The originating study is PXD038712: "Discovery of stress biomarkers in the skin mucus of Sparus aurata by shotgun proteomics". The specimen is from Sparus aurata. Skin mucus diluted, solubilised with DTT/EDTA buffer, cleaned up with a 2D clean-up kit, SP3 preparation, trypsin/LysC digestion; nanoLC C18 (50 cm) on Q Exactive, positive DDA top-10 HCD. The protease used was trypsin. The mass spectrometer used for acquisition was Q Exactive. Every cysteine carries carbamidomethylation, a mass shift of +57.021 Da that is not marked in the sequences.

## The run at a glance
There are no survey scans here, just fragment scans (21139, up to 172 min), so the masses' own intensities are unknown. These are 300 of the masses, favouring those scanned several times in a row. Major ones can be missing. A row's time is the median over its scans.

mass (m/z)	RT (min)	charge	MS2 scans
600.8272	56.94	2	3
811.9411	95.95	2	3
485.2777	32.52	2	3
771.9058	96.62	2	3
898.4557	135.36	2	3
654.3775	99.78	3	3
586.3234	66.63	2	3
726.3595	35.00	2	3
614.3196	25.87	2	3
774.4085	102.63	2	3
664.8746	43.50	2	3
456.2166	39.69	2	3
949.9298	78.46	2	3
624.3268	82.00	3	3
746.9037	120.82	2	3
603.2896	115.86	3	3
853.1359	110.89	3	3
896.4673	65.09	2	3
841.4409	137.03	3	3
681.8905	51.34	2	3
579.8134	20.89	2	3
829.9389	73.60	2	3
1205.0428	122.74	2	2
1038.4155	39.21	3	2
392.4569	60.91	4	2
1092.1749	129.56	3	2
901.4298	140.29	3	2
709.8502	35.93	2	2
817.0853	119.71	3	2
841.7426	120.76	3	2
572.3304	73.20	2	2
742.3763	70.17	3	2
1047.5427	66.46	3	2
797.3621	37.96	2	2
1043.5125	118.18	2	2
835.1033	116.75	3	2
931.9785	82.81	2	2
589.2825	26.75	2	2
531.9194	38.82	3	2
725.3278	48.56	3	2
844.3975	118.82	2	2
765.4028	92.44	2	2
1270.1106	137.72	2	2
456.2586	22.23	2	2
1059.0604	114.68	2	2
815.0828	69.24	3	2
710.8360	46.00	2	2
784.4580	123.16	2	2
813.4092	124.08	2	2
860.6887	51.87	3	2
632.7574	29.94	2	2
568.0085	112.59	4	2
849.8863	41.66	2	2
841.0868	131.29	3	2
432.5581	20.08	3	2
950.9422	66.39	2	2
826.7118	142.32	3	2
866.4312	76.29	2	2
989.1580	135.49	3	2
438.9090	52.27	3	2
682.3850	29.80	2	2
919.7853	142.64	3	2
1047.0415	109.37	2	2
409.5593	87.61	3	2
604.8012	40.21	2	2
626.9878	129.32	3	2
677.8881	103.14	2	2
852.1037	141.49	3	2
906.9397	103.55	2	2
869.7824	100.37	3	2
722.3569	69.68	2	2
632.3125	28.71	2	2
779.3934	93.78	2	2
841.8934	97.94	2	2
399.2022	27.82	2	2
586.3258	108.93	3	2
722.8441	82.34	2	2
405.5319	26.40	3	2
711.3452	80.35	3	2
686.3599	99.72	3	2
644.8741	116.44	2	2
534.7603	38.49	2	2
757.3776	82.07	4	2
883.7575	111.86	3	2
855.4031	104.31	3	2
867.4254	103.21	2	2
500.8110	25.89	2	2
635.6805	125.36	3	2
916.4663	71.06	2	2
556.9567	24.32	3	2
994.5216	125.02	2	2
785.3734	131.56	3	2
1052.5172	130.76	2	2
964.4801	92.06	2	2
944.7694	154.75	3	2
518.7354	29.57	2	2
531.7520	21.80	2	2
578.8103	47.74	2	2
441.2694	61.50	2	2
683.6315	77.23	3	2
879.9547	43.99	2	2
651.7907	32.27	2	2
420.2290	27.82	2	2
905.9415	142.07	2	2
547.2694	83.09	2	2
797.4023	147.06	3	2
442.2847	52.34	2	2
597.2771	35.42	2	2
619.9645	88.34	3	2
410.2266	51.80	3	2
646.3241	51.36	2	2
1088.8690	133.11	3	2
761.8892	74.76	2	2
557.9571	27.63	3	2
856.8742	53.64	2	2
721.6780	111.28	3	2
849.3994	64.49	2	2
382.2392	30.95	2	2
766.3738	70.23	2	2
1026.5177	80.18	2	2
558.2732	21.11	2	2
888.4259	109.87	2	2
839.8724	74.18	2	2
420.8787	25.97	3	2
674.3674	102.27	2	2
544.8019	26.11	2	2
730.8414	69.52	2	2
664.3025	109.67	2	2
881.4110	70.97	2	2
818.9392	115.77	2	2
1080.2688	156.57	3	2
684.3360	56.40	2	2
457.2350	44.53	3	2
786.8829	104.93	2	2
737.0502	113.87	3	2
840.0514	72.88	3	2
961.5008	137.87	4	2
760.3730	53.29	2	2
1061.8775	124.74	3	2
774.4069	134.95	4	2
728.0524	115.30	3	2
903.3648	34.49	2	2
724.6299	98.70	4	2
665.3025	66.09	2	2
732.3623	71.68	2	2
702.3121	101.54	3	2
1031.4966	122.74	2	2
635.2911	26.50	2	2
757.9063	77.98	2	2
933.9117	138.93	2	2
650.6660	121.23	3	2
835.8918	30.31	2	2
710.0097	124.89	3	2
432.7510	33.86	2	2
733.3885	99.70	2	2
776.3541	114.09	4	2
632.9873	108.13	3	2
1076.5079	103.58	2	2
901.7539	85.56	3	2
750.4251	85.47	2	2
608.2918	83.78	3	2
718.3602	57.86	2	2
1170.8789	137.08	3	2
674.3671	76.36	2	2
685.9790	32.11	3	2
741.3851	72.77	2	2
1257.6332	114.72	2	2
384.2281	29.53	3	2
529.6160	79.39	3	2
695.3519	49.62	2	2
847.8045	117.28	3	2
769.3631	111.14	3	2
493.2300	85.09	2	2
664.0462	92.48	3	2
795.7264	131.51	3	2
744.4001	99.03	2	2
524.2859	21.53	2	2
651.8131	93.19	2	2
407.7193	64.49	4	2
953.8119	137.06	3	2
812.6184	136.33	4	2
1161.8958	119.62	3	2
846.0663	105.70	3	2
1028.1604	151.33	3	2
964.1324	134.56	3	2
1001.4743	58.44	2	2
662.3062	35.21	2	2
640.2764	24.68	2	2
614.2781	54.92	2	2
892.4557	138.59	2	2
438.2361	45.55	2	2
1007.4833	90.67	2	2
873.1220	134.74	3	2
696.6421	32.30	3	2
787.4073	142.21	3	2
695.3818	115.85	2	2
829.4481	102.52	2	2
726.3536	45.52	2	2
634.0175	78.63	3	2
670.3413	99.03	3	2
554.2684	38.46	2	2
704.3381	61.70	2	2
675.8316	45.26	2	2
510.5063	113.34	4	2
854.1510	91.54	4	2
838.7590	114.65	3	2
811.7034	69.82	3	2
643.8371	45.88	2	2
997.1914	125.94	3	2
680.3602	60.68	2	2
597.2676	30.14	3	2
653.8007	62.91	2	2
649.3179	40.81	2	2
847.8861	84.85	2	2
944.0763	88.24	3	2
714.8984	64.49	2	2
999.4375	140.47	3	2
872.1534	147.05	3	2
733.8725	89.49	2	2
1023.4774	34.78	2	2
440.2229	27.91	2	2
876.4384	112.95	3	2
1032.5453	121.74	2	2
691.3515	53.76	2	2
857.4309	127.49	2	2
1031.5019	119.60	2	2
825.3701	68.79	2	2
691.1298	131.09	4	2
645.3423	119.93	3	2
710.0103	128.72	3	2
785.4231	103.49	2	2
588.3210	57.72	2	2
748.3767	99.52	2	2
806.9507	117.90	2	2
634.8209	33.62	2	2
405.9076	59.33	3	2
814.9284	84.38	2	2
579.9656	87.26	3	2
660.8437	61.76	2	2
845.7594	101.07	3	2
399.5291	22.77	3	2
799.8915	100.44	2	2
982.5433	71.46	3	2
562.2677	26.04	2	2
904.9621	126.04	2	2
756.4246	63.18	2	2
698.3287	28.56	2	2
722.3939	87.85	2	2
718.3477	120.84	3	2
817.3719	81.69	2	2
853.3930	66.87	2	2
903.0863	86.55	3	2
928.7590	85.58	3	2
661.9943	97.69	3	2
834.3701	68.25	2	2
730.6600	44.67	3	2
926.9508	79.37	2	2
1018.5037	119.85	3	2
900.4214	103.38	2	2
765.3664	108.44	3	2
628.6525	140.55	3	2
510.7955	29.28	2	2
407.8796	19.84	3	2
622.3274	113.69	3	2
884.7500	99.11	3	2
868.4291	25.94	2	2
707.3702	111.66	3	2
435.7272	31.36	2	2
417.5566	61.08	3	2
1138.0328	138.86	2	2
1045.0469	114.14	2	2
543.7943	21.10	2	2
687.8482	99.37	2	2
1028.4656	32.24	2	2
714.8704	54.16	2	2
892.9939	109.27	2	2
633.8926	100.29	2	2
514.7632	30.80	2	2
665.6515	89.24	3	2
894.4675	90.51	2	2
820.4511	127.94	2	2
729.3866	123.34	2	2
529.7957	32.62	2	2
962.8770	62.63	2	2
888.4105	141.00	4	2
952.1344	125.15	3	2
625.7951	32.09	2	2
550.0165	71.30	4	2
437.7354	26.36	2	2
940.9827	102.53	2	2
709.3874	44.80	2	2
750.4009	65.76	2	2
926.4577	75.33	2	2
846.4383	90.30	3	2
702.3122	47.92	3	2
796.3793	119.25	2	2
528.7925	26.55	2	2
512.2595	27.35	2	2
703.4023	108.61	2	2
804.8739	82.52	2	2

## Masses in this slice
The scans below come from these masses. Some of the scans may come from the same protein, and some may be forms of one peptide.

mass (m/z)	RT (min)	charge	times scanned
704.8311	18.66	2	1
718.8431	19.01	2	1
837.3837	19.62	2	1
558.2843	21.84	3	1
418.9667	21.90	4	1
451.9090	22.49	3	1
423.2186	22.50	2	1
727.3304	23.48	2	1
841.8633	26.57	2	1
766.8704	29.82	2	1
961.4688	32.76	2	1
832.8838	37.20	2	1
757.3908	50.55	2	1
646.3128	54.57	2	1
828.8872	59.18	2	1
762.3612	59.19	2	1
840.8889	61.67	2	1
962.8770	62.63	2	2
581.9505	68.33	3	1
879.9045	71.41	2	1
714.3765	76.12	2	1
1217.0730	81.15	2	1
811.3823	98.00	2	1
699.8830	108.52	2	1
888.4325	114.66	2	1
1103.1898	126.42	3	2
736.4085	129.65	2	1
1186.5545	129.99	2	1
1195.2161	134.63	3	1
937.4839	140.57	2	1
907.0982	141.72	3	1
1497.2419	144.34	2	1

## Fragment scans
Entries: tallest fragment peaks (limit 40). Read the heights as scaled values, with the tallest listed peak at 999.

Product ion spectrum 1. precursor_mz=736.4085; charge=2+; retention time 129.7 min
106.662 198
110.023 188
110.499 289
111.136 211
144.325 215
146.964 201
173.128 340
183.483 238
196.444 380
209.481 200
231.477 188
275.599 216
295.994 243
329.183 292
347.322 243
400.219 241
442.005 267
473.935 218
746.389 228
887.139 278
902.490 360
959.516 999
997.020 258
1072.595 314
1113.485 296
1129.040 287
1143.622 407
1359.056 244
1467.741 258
Peaks accounted for: 902.49 is y8, 959.52 is y9, 1072.60 is y10, 1143.62 is y11, 329.18 is b3, 400.22 is b4, 173.13 is a2
Proposed sequence: SLQALGDVISAELR
Reliability: probable, 90%
Other contenders: none
Protein: Phenylalanine--tRNA ligase alpha subunit (FARSA, A0A671Y4H1)

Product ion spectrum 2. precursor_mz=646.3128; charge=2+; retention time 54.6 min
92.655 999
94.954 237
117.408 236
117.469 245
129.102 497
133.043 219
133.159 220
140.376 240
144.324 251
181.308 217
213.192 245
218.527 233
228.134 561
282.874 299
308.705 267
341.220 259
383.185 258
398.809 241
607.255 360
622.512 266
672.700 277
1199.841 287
Peaks accounted for: 607.26 is y5, 228.13 is b3, 341.22 is b4, 129.10 is a2
Proposed sequence: GVAINMVTEDDK
Reliability: probable, 90%
Other contenders: none
Protein: RNA helicase (LOC115589498, A0A671XKQ0)

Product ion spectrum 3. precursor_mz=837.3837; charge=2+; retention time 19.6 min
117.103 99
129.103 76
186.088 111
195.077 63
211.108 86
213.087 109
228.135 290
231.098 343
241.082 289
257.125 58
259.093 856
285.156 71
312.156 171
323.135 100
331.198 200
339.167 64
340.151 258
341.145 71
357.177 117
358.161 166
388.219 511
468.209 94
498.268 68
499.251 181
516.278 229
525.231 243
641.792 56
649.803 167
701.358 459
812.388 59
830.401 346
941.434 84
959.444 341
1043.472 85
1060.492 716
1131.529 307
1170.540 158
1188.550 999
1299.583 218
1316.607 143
Peaks accounted for: 331.20 is y3, 388.22 is y4, 516.28 is y5, 701.36 is y7, 830.40 is y8, 959.44 is y9, 1060.49 is y10, 1131.53 is y11, 1188.55 is y12, 1316.61 is y13, 259.09 is b2, 358.16 is b3, 129.10 is y1-H2O, 498.27 is y5-H2O, 499.25 is y5-NH3, 812.39 is y8-H2O, 941.43 is y9-H2O, 1043.47 is y10-NH3, 1170.54 is y12-H2O, 1299.58 is y13-NH3, 649.80 is y13-H2O^2, 241.08 is b2-H2O, 340.15 is b3-H2O, 468.21 is b4-H2O, 525.23 is b5-H2O, 231.10 is a2, 186.09 is internal QG, 228.14 is internal VQ, 257.13 is internal QQ, 285.16 is internal VQG, 339.17 is internal EVQ-H2O, 357.18 is internal EVQ
Proposed sequence: EEVQGATEEGQQGPSK
Reliability: confident, 99%
Other contenders: none
Protein: Aspartate--tRNA ligase, cytoplasmic (DARS1, A0A671XKG4)

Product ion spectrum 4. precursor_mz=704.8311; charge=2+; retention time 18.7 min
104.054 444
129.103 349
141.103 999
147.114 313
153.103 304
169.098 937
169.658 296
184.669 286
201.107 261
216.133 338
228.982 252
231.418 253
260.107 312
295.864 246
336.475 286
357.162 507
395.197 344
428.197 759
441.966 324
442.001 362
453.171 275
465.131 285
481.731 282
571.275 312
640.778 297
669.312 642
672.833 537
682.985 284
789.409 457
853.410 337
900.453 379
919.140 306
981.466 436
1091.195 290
Peaks accounted for: 147.11 is y1, 395.20 is y3, 853.41 is y7, 981.47 is y8, 669.31 is y11^2, 169.10 is b2, 428.20 is b4, 129.10 is y1-H2O, 789.41 is y7-CH4SO, 141.10 is a2, 672.83 is prec-CH4SO^2, 357.16 is internal PMQ, 104.05 is immonium M
Proposed sequence: APMQQTTQQTM(+15.99)K
Reliability: confident, 99%
Other contenders: none
Protein: Plectin b (LOC115567390, A0A671WL22)

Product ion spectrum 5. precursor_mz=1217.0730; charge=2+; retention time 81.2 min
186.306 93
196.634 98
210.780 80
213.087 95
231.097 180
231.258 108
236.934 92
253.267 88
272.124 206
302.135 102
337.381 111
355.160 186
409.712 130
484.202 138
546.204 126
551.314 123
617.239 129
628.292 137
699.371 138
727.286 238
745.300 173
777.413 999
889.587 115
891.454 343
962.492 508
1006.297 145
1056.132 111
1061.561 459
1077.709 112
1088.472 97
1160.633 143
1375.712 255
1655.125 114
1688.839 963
Peaks accounted for: 551.31 is y4, 777.41 is y6, 891.45 is y7, 962.49 is y8, 1061.56 is y9, 1160.63 is y10, 1375.71 is y12, 1688.84 is y15, 272.12 is b3, 617.24 is b6, 745.30 is b7, 355.16 is b4-H2O, 484.20 is b5-H2O, 727.29 is b7-H2O, 213.09 is internal ET-H2O, 231.10 is internal ET, 302.14 is internal AET, 628.29 is internal PTDSQV
Proposed sequence: AAETEDQPTDSQVVANPEQYIK
Reliability: probable, 90%
Other contenders: none
Protein: Eukaryotic translation initiation factor 4E family member 1c (eif4e1c, A0A671YPX2)

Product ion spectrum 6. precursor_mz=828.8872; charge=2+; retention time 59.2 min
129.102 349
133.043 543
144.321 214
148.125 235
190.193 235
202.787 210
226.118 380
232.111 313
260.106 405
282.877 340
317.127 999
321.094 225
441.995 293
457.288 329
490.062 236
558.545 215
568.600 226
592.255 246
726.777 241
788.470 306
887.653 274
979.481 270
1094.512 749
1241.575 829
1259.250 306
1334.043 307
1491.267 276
Peaks accounted for: 457.29 is y4, 979.48 is y8, 1094.51 is y9, 1241.58 is y10, 317.13 is b3, 129.10 is a2, 133.04 is immonium C(cam)
Proposed sequence: GVCVFDETEYRPGK
Reliability: probable, 90%
Other contenders: none
Protein: Mucin-2-like (A0A671WQB2)

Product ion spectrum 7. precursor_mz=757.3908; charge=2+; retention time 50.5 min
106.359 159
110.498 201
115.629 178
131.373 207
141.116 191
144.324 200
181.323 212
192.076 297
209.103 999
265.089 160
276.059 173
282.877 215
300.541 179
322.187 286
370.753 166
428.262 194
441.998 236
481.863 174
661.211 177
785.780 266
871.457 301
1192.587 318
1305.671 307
Peaks accounted for: 871.46 is y7, 1192.59 is y10, 1305.67 is y11, 209.10 is b2, 322.19 is b3
Proposed sequence: AHISFSPTLEQQR
Reliability: probable, 90%
Other contenders: none
Protein: Inter-alpha-trypsin inhibitor heavy chain H3 (ITIH3, A0A671VC43)

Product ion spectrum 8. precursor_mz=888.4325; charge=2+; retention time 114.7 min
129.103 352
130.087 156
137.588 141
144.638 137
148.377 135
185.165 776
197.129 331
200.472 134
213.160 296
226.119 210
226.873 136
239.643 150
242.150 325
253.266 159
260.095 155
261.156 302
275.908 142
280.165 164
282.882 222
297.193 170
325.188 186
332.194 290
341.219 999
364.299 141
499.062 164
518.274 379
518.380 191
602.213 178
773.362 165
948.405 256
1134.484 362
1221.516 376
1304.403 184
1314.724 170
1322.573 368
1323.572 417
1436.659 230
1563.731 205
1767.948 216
Peaks accounted for: 261.16 is y2, 332.19 is y3, 518.27 is y4, 948.41 is y8, 1134.48 is y9, 1221.52 is y10, 1322.57 is y11, 1563.73 is y13, 213.16 is b2, 341.22 is b3, 129.10 is y1-H2O, 130.09 is y1-NH3, 773.36 is y13-H2O^2, 185.17 is a2, 242.15 is internal LQ, 1323.57 is y11 iso1
Proposed sequence: VLQLTSWDEDAWANK
Reliability: confident, 99%
Other contenders: none
Protein: Vinculin (VCL, A0A671YIS2)

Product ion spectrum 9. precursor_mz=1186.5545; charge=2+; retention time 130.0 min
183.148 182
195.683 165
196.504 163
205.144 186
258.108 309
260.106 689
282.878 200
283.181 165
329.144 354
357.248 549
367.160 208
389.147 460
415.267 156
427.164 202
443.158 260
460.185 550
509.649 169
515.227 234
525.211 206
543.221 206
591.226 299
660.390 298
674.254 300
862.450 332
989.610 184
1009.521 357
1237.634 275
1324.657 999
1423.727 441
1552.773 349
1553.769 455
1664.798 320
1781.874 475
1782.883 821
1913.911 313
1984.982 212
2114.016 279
Peaks accounted for: 357.25 is y3, 660.39 is y6, 862.45 is y8, 1009.52 is y9, 1237.63 is y11, 1324.66 is y12, 1423.73 is y13, 1552.77 is y14, 1781.87 is y16, 260.11 is b2, 389.15 is b3, 460.19 is b4, 591.23 is b5, 443.16 is b4-NH3, 674.25 is b6-H2O, 258.11 is internal QE, 329.14 is internal QEA, 1553.77 is y14 iso1, 1782.88 is y16 iso1
Proposed sequence: MQEAMTQEVSDIFSDTTTPIK
Reliability: confident, 99%
Other contenders: none
Protein: Vinculin (VCL, A0A671YIS2)

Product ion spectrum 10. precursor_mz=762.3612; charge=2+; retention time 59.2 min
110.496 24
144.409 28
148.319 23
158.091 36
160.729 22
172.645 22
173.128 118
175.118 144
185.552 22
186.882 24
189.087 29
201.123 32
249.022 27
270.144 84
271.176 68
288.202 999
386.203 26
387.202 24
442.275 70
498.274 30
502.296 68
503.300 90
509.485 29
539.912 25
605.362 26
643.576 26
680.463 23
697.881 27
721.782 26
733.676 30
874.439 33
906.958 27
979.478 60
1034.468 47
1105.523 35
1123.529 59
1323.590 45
Peaks accounted for: 175.12 is y1, 387.20 is y3, 874.44 is y7, 1034.47 is y8, 1323.59 is y11, 201.12 is b2, 158.09 is y1-NH3, 270.14 is b3-H2O, 173.13 is a2
Proposed sequence: SISTTCIPNYPDR
Reliability: probable, 90%
Other contenders: none
Protein: Phosducin-like protein 3 (PDCL3, A0A671W6V5)

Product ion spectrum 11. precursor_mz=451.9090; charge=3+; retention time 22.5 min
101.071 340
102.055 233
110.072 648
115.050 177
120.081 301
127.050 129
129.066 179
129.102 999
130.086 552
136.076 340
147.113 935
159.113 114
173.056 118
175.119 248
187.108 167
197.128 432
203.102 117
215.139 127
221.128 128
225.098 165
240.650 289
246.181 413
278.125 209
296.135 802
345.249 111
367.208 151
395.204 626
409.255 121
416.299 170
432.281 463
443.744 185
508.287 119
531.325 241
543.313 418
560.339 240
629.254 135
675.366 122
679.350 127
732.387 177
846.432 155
Peaks accounted for: 147.11 is y1, 246.18 is y2, 345.25 is y3, 432.28 is y4, 560.34 is y5, 675.37 is y6, 732.39 is y7, 846.43 is y9, 296.14 is b3, 395.20 is b4, 508.29 is b5, 679.35 is b8, 129.10 is y1-H2O, 130.09 is y1-NH3, 543.31 is y5-NH3, 278.13 is b3-H2O, 367.21 is a4, 115.05 is internal GG, 159.11 is internal SV-CO, 173.06 is internal GD, 187.11 is internal SV, 225.10 is internal SH, 101.07 is immonium Q, 110.07 is immonium H
Proposed sequence: ASHVIGGGDQSVVK
Reliability: probable, 90%
Other contenders: none

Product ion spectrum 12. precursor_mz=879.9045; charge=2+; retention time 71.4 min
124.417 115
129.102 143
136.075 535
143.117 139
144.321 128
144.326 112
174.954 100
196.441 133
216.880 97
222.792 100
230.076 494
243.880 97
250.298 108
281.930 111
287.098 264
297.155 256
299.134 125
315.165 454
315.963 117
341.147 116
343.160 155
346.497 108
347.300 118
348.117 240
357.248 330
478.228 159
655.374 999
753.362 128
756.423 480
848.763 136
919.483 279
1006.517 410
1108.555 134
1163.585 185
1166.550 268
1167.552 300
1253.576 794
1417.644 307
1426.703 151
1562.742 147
Peaks accounted for: 357.25 is y3, 655.37 is y6, 756.42 is y7, 919.48 is y8, 1006.52 is y9, 1166.55 is y10, 1253.58 is y11, 230.08 is b3, 343.16 is b4, 129.10 is y1-H2O, 315.17 is a4, 299.13 is internal PNS, 136.08 is immonium Y, 1167.55 is y10 iso1
Proposed sequence: GDGLYSCSYTPNSPLK
Reliability: confident, 99%
Other contenders: none
Protein: a variant or close relative of Filamin B (FLNB, A0A671XU40)

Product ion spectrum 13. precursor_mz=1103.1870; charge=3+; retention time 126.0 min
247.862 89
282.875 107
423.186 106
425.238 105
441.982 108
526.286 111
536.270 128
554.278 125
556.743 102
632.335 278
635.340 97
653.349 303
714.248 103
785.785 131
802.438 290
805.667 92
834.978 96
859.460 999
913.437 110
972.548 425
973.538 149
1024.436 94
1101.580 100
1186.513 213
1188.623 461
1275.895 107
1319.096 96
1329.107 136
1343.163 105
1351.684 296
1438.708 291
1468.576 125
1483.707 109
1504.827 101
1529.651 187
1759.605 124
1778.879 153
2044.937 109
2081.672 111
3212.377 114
Peaks accounted for: 632.34 is y5, 802.44 is y7, 859.46 is y8, 972.55 is y9, 1101.58 is y10, 1188.62 is y11, 1351.68 is y12, 1438.71 is y13, 1778.88 is y17, 554.28 is b5, 653.35 is b6, 1529.65 is b13, 1319.10 is y24-H2O^2, 423.19 is b4-H2O, 536.27 is b5-H2O, 635.34 is b6-H2O, 913.44 is b8-NH3, 526.29 is a5, 425.24 is internal VDPL
Proposed sequence: EVDPLVYNMSHEDPGSVSYSEIGGLSEQIR
Reliability: probable, 90%
Other contenders: none
Protein: 26S proteasome regulatory subunit 10B (PSMC6, A0A671TVJ8)

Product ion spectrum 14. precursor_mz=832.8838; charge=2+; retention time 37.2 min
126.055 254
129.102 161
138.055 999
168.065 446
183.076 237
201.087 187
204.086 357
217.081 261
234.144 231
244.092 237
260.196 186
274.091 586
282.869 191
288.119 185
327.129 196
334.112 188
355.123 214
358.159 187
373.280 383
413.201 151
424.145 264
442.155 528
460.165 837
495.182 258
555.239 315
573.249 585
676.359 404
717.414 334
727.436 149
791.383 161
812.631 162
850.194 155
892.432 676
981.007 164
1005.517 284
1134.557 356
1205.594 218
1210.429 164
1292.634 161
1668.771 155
Peaks accounted for: 234.14 is y2, 676.36 is y6, 791.38 is y7, 892.43 is y8, 1005.52 is y9, 1134.56 is y10, 1205.59 is y11, 1292.63 is y12, 201.09 is b2, 460.17 is b5, 129.10 is y1-H2O, 183.08 is b2-H2O, 355.12 is b4-H2O, 442.16 is b5-H2O, 244.09 is internal AGD, 288.12 is internal SAE
Proposed sequence: EAGDSAELTDNSQLSK
Reliability: confident, 99%
Other contenders: none
Protein: Beta/gamma crystallin 'Greek key' domain-containing protein (A0A671WJC7)

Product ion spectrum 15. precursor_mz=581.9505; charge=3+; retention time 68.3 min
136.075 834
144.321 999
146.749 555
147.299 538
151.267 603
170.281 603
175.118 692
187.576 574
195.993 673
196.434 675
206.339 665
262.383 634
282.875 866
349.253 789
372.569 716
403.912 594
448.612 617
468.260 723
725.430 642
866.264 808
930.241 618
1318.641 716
Peaks accounted for: none
Proposed sequence: none found

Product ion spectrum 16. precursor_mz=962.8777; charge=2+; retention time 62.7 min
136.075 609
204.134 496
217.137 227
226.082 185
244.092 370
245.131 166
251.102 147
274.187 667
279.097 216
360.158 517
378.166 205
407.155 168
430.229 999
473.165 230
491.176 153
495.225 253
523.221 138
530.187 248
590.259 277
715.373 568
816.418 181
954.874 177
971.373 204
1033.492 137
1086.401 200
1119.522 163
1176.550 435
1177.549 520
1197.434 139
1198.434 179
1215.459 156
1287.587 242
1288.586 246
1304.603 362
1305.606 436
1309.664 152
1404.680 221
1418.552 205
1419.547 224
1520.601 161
Peaks accounted for: 204.13 is y2, 430.23 is y4, 590.26 is y5, 244.09 is b2, 407.16 is b3, 226.08 is b2-H2O, 491.18 is b4-NH3, 136.08 is immonium Y
Proposed sequence: QDYTGFQDGCYCPEGK
Reliability: probable, 90%
Other contenders: none
Protein: Mucin-2-like (A0A671WQB2)

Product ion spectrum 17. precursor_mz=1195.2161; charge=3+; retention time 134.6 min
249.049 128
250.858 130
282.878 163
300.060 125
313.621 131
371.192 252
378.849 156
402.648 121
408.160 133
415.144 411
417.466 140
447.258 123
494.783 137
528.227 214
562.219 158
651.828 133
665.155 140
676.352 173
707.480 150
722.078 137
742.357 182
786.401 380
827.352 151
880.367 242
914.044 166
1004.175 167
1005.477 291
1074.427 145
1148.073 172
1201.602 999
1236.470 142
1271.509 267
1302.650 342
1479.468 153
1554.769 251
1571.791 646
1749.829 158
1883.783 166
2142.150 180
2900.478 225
Peaks accounted for: 676.35 is y6, 1005.48 is y9, 1201.60 is y11, 1302.65 is y12, 651.83 is y12^2, 1571.79 is y15, 786.40 is y15^2, 880.37 is b8, 1271.51 is b11, 1554.77 is y15-NH3, 1148.07 is y22-H2O^2, 371.19 is internal TPTA, 415.14 is internal PDSD, 528.23 is internal PDSDI
Proposed sequence: SIDDTSNFDEFPDSDILTPTATPVSNQTEADLK
Reliability: possible, 60%
Other contenders: none
Protein: non-specific serine/threonine protein kinase (STK38, A0A671VT25), if the peptide is right

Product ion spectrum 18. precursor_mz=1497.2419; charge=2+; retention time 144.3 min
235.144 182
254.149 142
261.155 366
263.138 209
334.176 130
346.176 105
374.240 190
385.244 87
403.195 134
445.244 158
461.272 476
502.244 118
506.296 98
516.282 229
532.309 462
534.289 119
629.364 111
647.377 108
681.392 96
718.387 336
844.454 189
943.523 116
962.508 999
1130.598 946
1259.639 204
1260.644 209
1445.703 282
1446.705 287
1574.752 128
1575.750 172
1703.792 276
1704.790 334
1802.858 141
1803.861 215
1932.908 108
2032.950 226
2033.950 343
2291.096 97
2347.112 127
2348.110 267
Peaks accounted for: 261.16 is y3, 374.24 is y4, 461.27 is y5, 532.31 is y6, 718.39 is y7, 962.51 is y9, 1130.60 is y11, 1259.64 is y12, 1445.70 is y14, 1574.75 is y15, 1703.79 is y16, 1802.86 is y17, 2032.95 is y19, 2347.11 is y23, 263.14 is b2, 334.18 is b3, 534.29 is b5, 647.38 is b6, 403.20 is b4-H2O, 516.28 is b5-H2O, 629.36 is b6-H2O, 844.45 is b9-H2O, 943.52 is b10-H2O, 235.14 is a2, 506.30 is a5, 385.24 is internal ASLL, 502.24 is internal APFW, 1260.64 is y12 iso1, 1446.71 is y14 iso1, 1575.75 is y15 iso1, 1704.79 is y16 iso1, 1803.86 is y17 iso1, 2033.95 is y19 iso1, 2348.11 is y23 iso1
Proposed sequence: YVASLLGGTVTEVEEGEEPAPFWASLGGK
Reliability: likely, 75%
Other contenders: none

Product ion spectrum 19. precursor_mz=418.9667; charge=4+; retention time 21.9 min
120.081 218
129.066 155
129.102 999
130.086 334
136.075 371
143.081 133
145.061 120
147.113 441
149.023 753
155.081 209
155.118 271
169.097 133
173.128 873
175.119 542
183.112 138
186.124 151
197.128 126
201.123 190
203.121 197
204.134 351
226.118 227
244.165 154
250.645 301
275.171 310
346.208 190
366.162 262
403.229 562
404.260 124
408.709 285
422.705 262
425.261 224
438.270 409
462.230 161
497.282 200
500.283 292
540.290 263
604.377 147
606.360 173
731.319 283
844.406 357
Peaks accounted for: 147.11 is y1, 204.13 is y2, 275.17 is y3, 346.21 is y4, 403.23 is y5, 500.28 is y6, 250.65 is y6^2, 143.08 is b2, 731.32 is b7, 366.16 is b7^2, 844.41 is b8, 422.71 is b8^2, 129.10 is y1-H2O, 130.09 is y1-NH3, 186.12 is y2-H2O, 226.12 is internal PGA
Proposed sequence: AAQAHHDIIESPGAAGK
Reliability: confident, 99%
Other contenders: none
Protein: Crystallin, zeta (quinone reductase) (CRYZ, A0A671VR93)

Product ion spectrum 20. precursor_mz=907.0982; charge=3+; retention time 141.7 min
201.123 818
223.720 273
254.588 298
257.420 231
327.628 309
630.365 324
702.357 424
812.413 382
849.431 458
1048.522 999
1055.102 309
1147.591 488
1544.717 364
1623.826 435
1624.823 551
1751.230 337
Peaks accounted for: 702.36 is y6, 849.43 is y7, 1048.52 is y9, 1147.59 is y10, 1623.83 is y14, 812.41 is y14^2, 201.12 is b2, 1624.82 is y14 iso1
Proposed sequence: SLEDFGDGGAFPEIHVAQFPLEMGR
Reliability: probable, 90%
Other contenders: none
Protein: SNW domain-containing protein 1 (SNW1, A0A671VJZ4)

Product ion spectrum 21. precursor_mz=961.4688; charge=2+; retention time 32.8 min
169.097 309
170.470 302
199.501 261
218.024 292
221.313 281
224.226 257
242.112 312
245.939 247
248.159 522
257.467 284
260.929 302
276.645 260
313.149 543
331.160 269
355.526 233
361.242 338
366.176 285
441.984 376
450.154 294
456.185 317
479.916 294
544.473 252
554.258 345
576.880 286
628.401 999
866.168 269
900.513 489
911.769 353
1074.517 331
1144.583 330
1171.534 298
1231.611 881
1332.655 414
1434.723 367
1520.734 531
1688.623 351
Peaks accounted for: 248.16 is y2, 361.24 is y3, 628.40 is y6, 900.51 is y9, 1144.58 is y11, 1231.61 is y12, 1332.66 is y13, 1520.73 is y15, 331.16 is b4, 313.15 is b4-H2O
Proposed sequence: AASTASTTSEDSGQGPILTK
Reliability: probable, 90%
Other contenders: none
Protein: Interleukin enhancer binding factor 3a (LOC115585485, A0A671XQJ5)

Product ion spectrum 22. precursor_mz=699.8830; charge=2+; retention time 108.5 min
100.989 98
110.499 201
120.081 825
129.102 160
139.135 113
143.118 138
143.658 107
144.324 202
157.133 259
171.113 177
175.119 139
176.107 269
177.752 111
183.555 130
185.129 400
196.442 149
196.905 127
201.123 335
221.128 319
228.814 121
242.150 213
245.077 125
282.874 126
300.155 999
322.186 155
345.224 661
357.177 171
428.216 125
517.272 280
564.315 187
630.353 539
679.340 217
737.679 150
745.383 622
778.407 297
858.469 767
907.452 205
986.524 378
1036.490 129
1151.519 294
Peaks accounted for: 175.12 is y1, 345.22 is y3, 517.27 is y5, 630.35 is y6, 745.38 is y7, 858.47 is y8, 986.52 is y9, 185.13 is b2, 300.16 is b3, 157.13 is a2, 143.12 is internal LG-CO, 171.11 is internal LG, 242.15 is internal LQ, 357.18 is internal DLQ, 428.22 is internal ADLQ
Proposed sequence: IADLQLDLGDGLR
Reliability: confident, 99%
Other contenders: none
Protein: Filamin B (FLNB, A0A671XU40)
Probably co-isolated: FTDEEVDELFR, 2+, precursor 700.32. Ions: 322.19 is y2, 564.32 is y4, 679.34 is y5, 778.41 is y6, 907.45 is y7, 1036.49 is y8, 1151.52 is y9

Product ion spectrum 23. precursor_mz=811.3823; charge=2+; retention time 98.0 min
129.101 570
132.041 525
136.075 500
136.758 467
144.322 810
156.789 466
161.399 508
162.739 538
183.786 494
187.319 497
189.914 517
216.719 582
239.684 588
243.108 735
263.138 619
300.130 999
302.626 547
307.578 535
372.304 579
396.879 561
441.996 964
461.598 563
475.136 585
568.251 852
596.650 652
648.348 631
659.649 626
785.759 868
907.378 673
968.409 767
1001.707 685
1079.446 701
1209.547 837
Peaks accounted for: 568.25 is y4, 968.41 is y8, 1209.55 is y10, 243.11 is b2, 300.13 is b3, 129.10 is y1-H2O, 1079.45 is y9-NH3
Proposed sequence: NQGLLQAAEECFNK
Reliability: probable, 90%
Other contenders: none
Protein: Zgc:158403 (zgc:158403, A0A671XXT1)

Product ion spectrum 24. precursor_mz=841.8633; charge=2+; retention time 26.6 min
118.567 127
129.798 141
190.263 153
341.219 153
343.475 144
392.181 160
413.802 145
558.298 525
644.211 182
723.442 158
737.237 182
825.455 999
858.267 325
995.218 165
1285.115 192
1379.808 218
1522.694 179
Peaks accounted for: 558.30 is y6, 825.46 is y9, 858.27 is b8
Proposed sequence: DSGDHCADPGIPAGASR
Reliability: possible, 60%
Other contenders: none
Protein: C3/C5 convertase (LOC115594248, A0A671VFB9), if the peptide is right

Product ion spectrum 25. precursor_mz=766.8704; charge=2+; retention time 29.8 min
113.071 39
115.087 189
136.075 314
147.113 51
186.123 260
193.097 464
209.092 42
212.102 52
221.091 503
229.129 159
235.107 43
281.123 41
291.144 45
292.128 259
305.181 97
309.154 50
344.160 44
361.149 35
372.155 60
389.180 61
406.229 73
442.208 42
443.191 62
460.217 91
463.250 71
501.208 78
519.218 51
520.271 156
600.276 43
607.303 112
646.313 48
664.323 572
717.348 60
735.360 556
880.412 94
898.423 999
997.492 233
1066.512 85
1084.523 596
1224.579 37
Peaks accounted for: 147.11 is y1, 305.18 is y3, 406.23 is y4, 463.25 is y5, 520.27 is y6, 607.30 is y7, 664.32 is y8, 735.36 is y9, 898.42 is y10, 997.49 is y11, 1084.52 is y12, 221.09 is b2, 292.13 is b3, 646.31 is y8-H2O, 717.35 is y9-H2O, 880.41 is y10-H2O, 1066.51 is y12-H2O, 1224.58 is y13-NH3, 519.22 is b5-NH3, 193.10 is a2, 229.13 is internal AR(+0.98), 235.11 is internal YA, 136.08 is immonium Y
Proposed sequence: GYAR(+0.98)SVYAGSGGTGTK
Reliability: probable, 90%
Other contenders: none
Protein: Keratin 15 (krt94, A0A671TYG0) (or a close relative)

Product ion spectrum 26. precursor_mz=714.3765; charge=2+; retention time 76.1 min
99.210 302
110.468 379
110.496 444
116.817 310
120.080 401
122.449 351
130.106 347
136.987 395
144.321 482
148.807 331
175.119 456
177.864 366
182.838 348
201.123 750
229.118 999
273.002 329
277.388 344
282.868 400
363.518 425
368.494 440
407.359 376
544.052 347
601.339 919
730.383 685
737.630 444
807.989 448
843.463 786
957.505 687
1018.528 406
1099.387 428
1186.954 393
Peaks accounted for: 175.12 is y1, 601.34 is y5, 730.38 is y6, 843.46 is y7, 957.51 is y8, 229.12 is b2, 201.12 is a2
Proposed sequence: VEELNLEGLQQR
Reliability: confident, 99%
Other contenders: none
Protein: Niban apoptosis regulator 2a (NIBAN2, A0A671YY42)

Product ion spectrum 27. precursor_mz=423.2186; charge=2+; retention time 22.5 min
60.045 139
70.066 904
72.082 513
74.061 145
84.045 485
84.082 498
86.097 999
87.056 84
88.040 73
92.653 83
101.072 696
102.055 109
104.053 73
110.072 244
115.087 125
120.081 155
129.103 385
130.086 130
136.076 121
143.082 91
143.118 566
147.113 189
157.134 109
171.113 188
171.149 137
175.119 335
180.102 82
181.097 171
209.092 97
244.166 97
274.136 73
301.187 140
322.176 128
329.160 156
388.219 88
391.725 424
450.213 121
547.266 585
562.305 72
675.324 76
Peaks accounted for: 175.12 is y1, 450.21 is y4, 547.27 is y5, 274.14 is y5^2, 675.32 is y6, 171.11 is b2, 329.16 is y6-H2O^2, 143.12 is a2, 60.05 is immonium S, 70.07 is immonium P, 84.05 is immonium Q-NH3, 86.10 is immonium L/I, 101.07 is immonium Q, 104.05 is immonium M
Proposed sequence: GLQPSGMR
Reliability: probable, 95%
Other contenders: none
Protein: Filamin B (FLNB, A0A671XU40)

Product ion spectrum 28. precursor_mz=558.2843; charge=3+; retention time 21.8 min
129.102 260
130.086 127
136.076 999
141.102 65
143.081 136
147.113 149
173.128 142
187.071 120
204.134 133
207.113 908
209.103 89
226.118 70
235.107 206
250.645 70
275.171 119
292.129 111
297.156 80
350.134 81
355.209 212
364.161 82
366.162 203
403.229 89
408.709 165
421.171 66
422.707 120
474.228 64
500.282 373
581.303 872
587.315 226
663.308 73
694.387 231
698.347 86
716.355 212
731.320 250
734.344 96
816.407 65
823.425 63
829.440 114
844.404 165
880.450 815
Same neutral mass as scan 19, in a different charge state and at about the same time. Shared peaks include scan 19's b8, b8^2, y1, y2, y3, y5, y6 and y6^2.
Peaks accounted for: 147.11 is y1, 204.13 is y2, 275.17 is y3, 403.23 is y5, 500.28 is y6, 250.65 is y6^2, 587.32 is y7, 716.36 is y8, 829.44 is y9, 143.08 is b2, 731.32 is b7, 366.16 is b7^2, 844.40 is b8, 422.71 is b8^2, 129.10 is y1-H2O, 130.09 is y1-NH3, 698.35 is y8-H2O, 816.41 is a8, 226.12 is internal PGA, 297.16 is internal PGAA
Proposed sequence: AAQAHHDIIESPGAAGK
Reliability: confident, 99%
Other contenders: none
Protein: Crystallin, zeta (quinone reductase) (CRYZ, A0A671VR93)

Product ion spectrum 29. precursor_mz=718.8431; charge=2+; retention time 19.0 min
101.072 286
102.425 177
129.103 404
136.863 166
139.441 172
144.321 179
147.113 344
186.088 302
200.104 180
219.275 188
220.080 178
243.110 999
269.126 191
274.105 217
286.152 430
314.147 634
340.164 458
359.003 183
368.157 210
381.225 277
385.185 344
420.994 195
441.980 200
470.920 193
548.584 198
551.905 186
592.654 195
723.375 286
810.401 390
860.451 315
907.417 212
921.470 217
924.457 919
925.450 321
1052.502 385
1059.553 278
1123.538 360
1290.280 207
Peaks accounted for: 147.11 is y1, 723.38 is y6, 810.40 is y7, 924.46 is y8, 1052.50 is y9, 1123.54 is y10, 243.11 is b3, 314.15 is b4, 385.19 is b5, 129.10 is y1-H2O, 860.45 is y8-CH4SO, 907.42 is y8-NH3, 1059.55 is y10-CH4SO, 368.16 is b5-NH3, 101.07 is a2, 286.15 is a4, 186.09 is internal AN, 200.10 is internal AQ
Proposed sequence: GANAAQNSSQM(+15.99)TLK
Reliability: confident, 99%
Other contenders: none
Protein: Zgc:158403 (zgc:158403, A0A671XXT1)

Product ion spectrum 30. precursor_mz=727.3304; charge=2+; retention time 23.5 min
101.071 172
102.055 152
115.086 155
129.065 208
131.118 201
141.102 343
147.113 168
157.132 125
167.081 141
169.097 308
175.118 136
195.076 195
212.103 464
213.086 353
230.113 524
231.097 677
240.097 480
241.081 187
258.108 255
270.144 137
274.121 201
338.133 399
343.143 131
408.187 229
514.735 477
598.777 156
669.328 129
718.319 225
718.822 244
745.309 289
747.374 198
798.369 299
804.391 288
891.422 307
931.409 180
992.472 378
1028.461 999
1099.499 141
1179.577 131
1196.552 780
Peaks accounted for: 231.10 is y2, 745.31 is y6, 931.41 is y8, 1028.46 is y9, 514.74 is y9^2, 1099.50 is y10, 1196.55 is y11, 598.78 is y11^2, 258.11 is b2, 213.09 is y2-H2O, 240.10 is b2-H2O, 241.08 is b2-NH3, 338.13 is b3-NH3, 408.19 is b4-H2O, 101.07 is a1, 230.11 is a2, 718.32 is prec-H2O^2, 718.82 is prec-NH3^2, 141.10 is internal PA-CO, 169.10 is internal PA, 669.33 is internal PSVNRD, 102.06 is immonium E
Proposed sequence: QEPAPSVNRDEPD
Reliability: confident, 99%
Other contenders: none
Protein: Beta/gamma crystallin 'Greek key' domain-containing protein (A0A671WJC7)

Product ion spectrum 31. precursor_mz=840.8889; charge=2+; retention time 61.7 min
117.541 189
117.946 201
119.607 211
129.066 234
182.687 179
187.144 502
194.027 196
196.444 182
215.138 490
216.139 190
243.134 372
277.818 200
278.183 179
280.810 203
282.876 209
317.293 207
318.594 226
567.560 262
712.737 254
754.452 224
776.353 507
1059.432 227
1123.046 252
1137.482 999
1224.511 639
Peaks accounted for: 1137.48 is y10, 1224.51 is y11, 215.14 is b2, 187.14 is a2
Proposed sequence: TLLESPANEYSADDR
Reliability: possible, 60%
Other contenders: none
Protein: Zgc:158403 (zgc:158403, A0A671XXT1), if the peptide is right

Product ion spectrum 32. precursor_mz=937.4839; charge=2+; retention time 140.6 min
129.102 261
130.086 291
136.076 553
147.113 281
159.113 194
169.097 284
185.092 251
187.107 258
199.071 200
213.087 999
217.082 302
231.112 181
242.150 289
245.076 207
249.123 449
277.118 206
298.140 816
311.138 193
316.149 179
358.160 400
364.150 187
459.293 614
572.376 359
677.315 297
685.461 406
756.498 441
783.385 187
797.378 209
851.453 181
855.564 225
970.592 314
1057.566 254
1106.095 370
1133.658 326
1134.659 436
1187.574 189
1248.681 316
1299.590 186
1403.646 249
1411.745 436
Peaks accounted for: 147.11 is y1, 459.29 is y4, 572.38 is y5, 685.46 is y6, 756.50 is y7, 855.56 is y8, 970.59 is y9, 1133.66 is y10, 1248.68 is y11, 1411.75 is y12, 187.11 is b2, 316.15 is b3, 129.10 is y1-H2O, 130.09 is y1-NH3, 169.10 is b2-H2O, 298.14 is b3-H2O, 159.11 is a2, 199.07 is internal SE-H2O, 217.08 is internal SE, 242.15 is internal IQ, 249.12 is internal EF-CO, 277.12 is internal EF, 311.14 is internal FY, 364.15 is internal SEF, 136.08 is immonium Y, 1134.66 is y10 iso1
Proposed sequence: VSEFYDYDVALIQLAK
Reliability: confident, 99%
Other contenders: none
Protein: C3/C5 convertase (LOC115594248, A0A671VFB9)

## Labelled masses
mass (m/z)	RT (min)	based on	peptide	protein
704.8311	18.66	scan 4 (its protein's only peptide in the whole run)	APMQQTTQQTM(+15.99)K	Plectin b (A0A671WL22) (rests on one peptide)
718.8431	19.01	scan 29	GANAAQNSSQM(+15.99)TLK	Zgc:158403 (A0A671XXT1)
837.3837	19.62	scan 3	EEVQGATEEGQQGPSK	DARS1
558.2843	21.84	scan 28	AAQAHHDIIESPGAAGK	CRYZ
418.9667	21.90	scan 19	AAQAHHDIIESPGAAGK	CRYZ
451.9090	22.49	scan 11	ASHVIGGGDQSVVK	-
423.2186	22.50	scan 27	GLQPSGMR	FLNB
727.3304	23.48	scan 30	QEPAPSVNRDEPD	Beta/gamma crystallin 'Greek key' domain-containing protein (A0A671WJC7)
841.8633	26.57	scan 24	DSGDHCADPGIPAGASR (uncertain)	C3/C5 convertase (A0A671VFB9), if the peptide is right
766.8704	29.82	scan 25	GYAR(+0.98)SVYAGSGGTGTK	krt94 (or a close relative)
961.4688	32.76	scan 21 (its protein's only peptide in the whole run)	AASTASTTSEDSGQGPILTK	Interleukin enhancer binding factor 3a (A0A671XQJ5) (rests on one peptide)
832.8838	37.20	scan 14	EAGDSAELTDNSQLSK	Beta/gamma crystallin 'Greek key' domain-containing protein (A0A671WJC7)
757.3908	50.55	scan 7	AHISFSPTLEQQR	ITIH3
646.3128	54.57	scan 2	GVAINMVTEDDK	RNA helicase (A0A671XKQ0)
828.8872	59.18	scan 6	GVCVFDETEYRPGK	Mucin-2-like (A0A671WQB2)
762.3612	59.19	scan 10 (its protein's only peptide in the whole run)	SISTTCIPNYPDR	PDCL3 (rests on one peptide)
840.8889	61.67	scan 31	TLLESPANEYSADDR (uncertain)	Zgc:158403 (A0A671XXT1), if the peptide is right
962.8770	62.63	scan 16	QDYTGFQDGCYCPEGK	Mucin-2-like (A0A671WQB2)
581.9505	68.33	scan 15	unlabelled	-
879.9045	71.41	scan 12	GDGLYSCSYTPNSPLK	a variant or close relative of FLNB
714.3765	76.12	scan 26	VEELNLEGLQQR	NIBAN2
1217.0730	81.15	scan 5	AAETEDQPTDSQVVANPEQYIK	eif4e1c
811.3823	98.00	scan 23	NQGLLQAAEECFNK	Zgc:158403 (A0A671XXT1)
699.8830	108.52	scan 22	IADLQLDLGDGLR	FLNB
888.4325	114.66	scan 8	VLQLTSWDEDAWANK	VCL
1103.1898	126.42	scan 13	EVDPLVYNMSHEDPGSVSYSEIGGLSEQIR	PSMC6
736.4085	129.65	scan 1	SLQALGDVISAELR	FARSA
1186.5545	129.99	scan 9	MQEAMTQEVSDIFSDTTTPIK	VCL
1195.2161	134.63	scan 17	SIDDTSNFDEFPDSDILTPTATPVSNQTEADLK (uncertain)	STK38, if the peptide is right
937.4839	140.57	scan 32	VSEFYDYDVALIQLAK	C3/C5 convertase (A0A671VFB9)
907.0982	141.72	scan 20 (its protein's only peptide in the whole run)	SLEDFGDGGAFPEIHVAQFPLEMGR	SNW1 (rests on one peptide)
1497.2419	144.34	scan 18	YVASLLGGTVTEVEEGEEPAPFWASLGGK (uncertain)	-

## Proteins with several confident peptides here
- Scans 6 and 16: 2 peptides of Mucin-2-like (A0A671WQB2). These scans cover residues 2524-2539 and 2654-2667 of its 2935 residues.
- Scans 8 and 9: 2 peptides of Vinculin (VCL, A0A671YIS2). These scans cover residues 247-261 and 587-607 of its 1066 residues.
- Scans 12, 22 and 27: 3 peptides of Filamin B (FLNB, A0A671XU40) or of its close relatives.
- Scans 14 and 30: 2 peptides of Beta/gamma crystallin 'Greek key' domain-containing protein (A0A671WJC7). These scans cover residues 63-78 and 195-207 of its 1578 residues.
- Scans 23 and 29: 2 peptides of Zgc:158403 (zgc:158403, A0A671XXT1). These scans cover residues 6-19 and 473-486 of its 564 residues. Scan 31 may belong here too.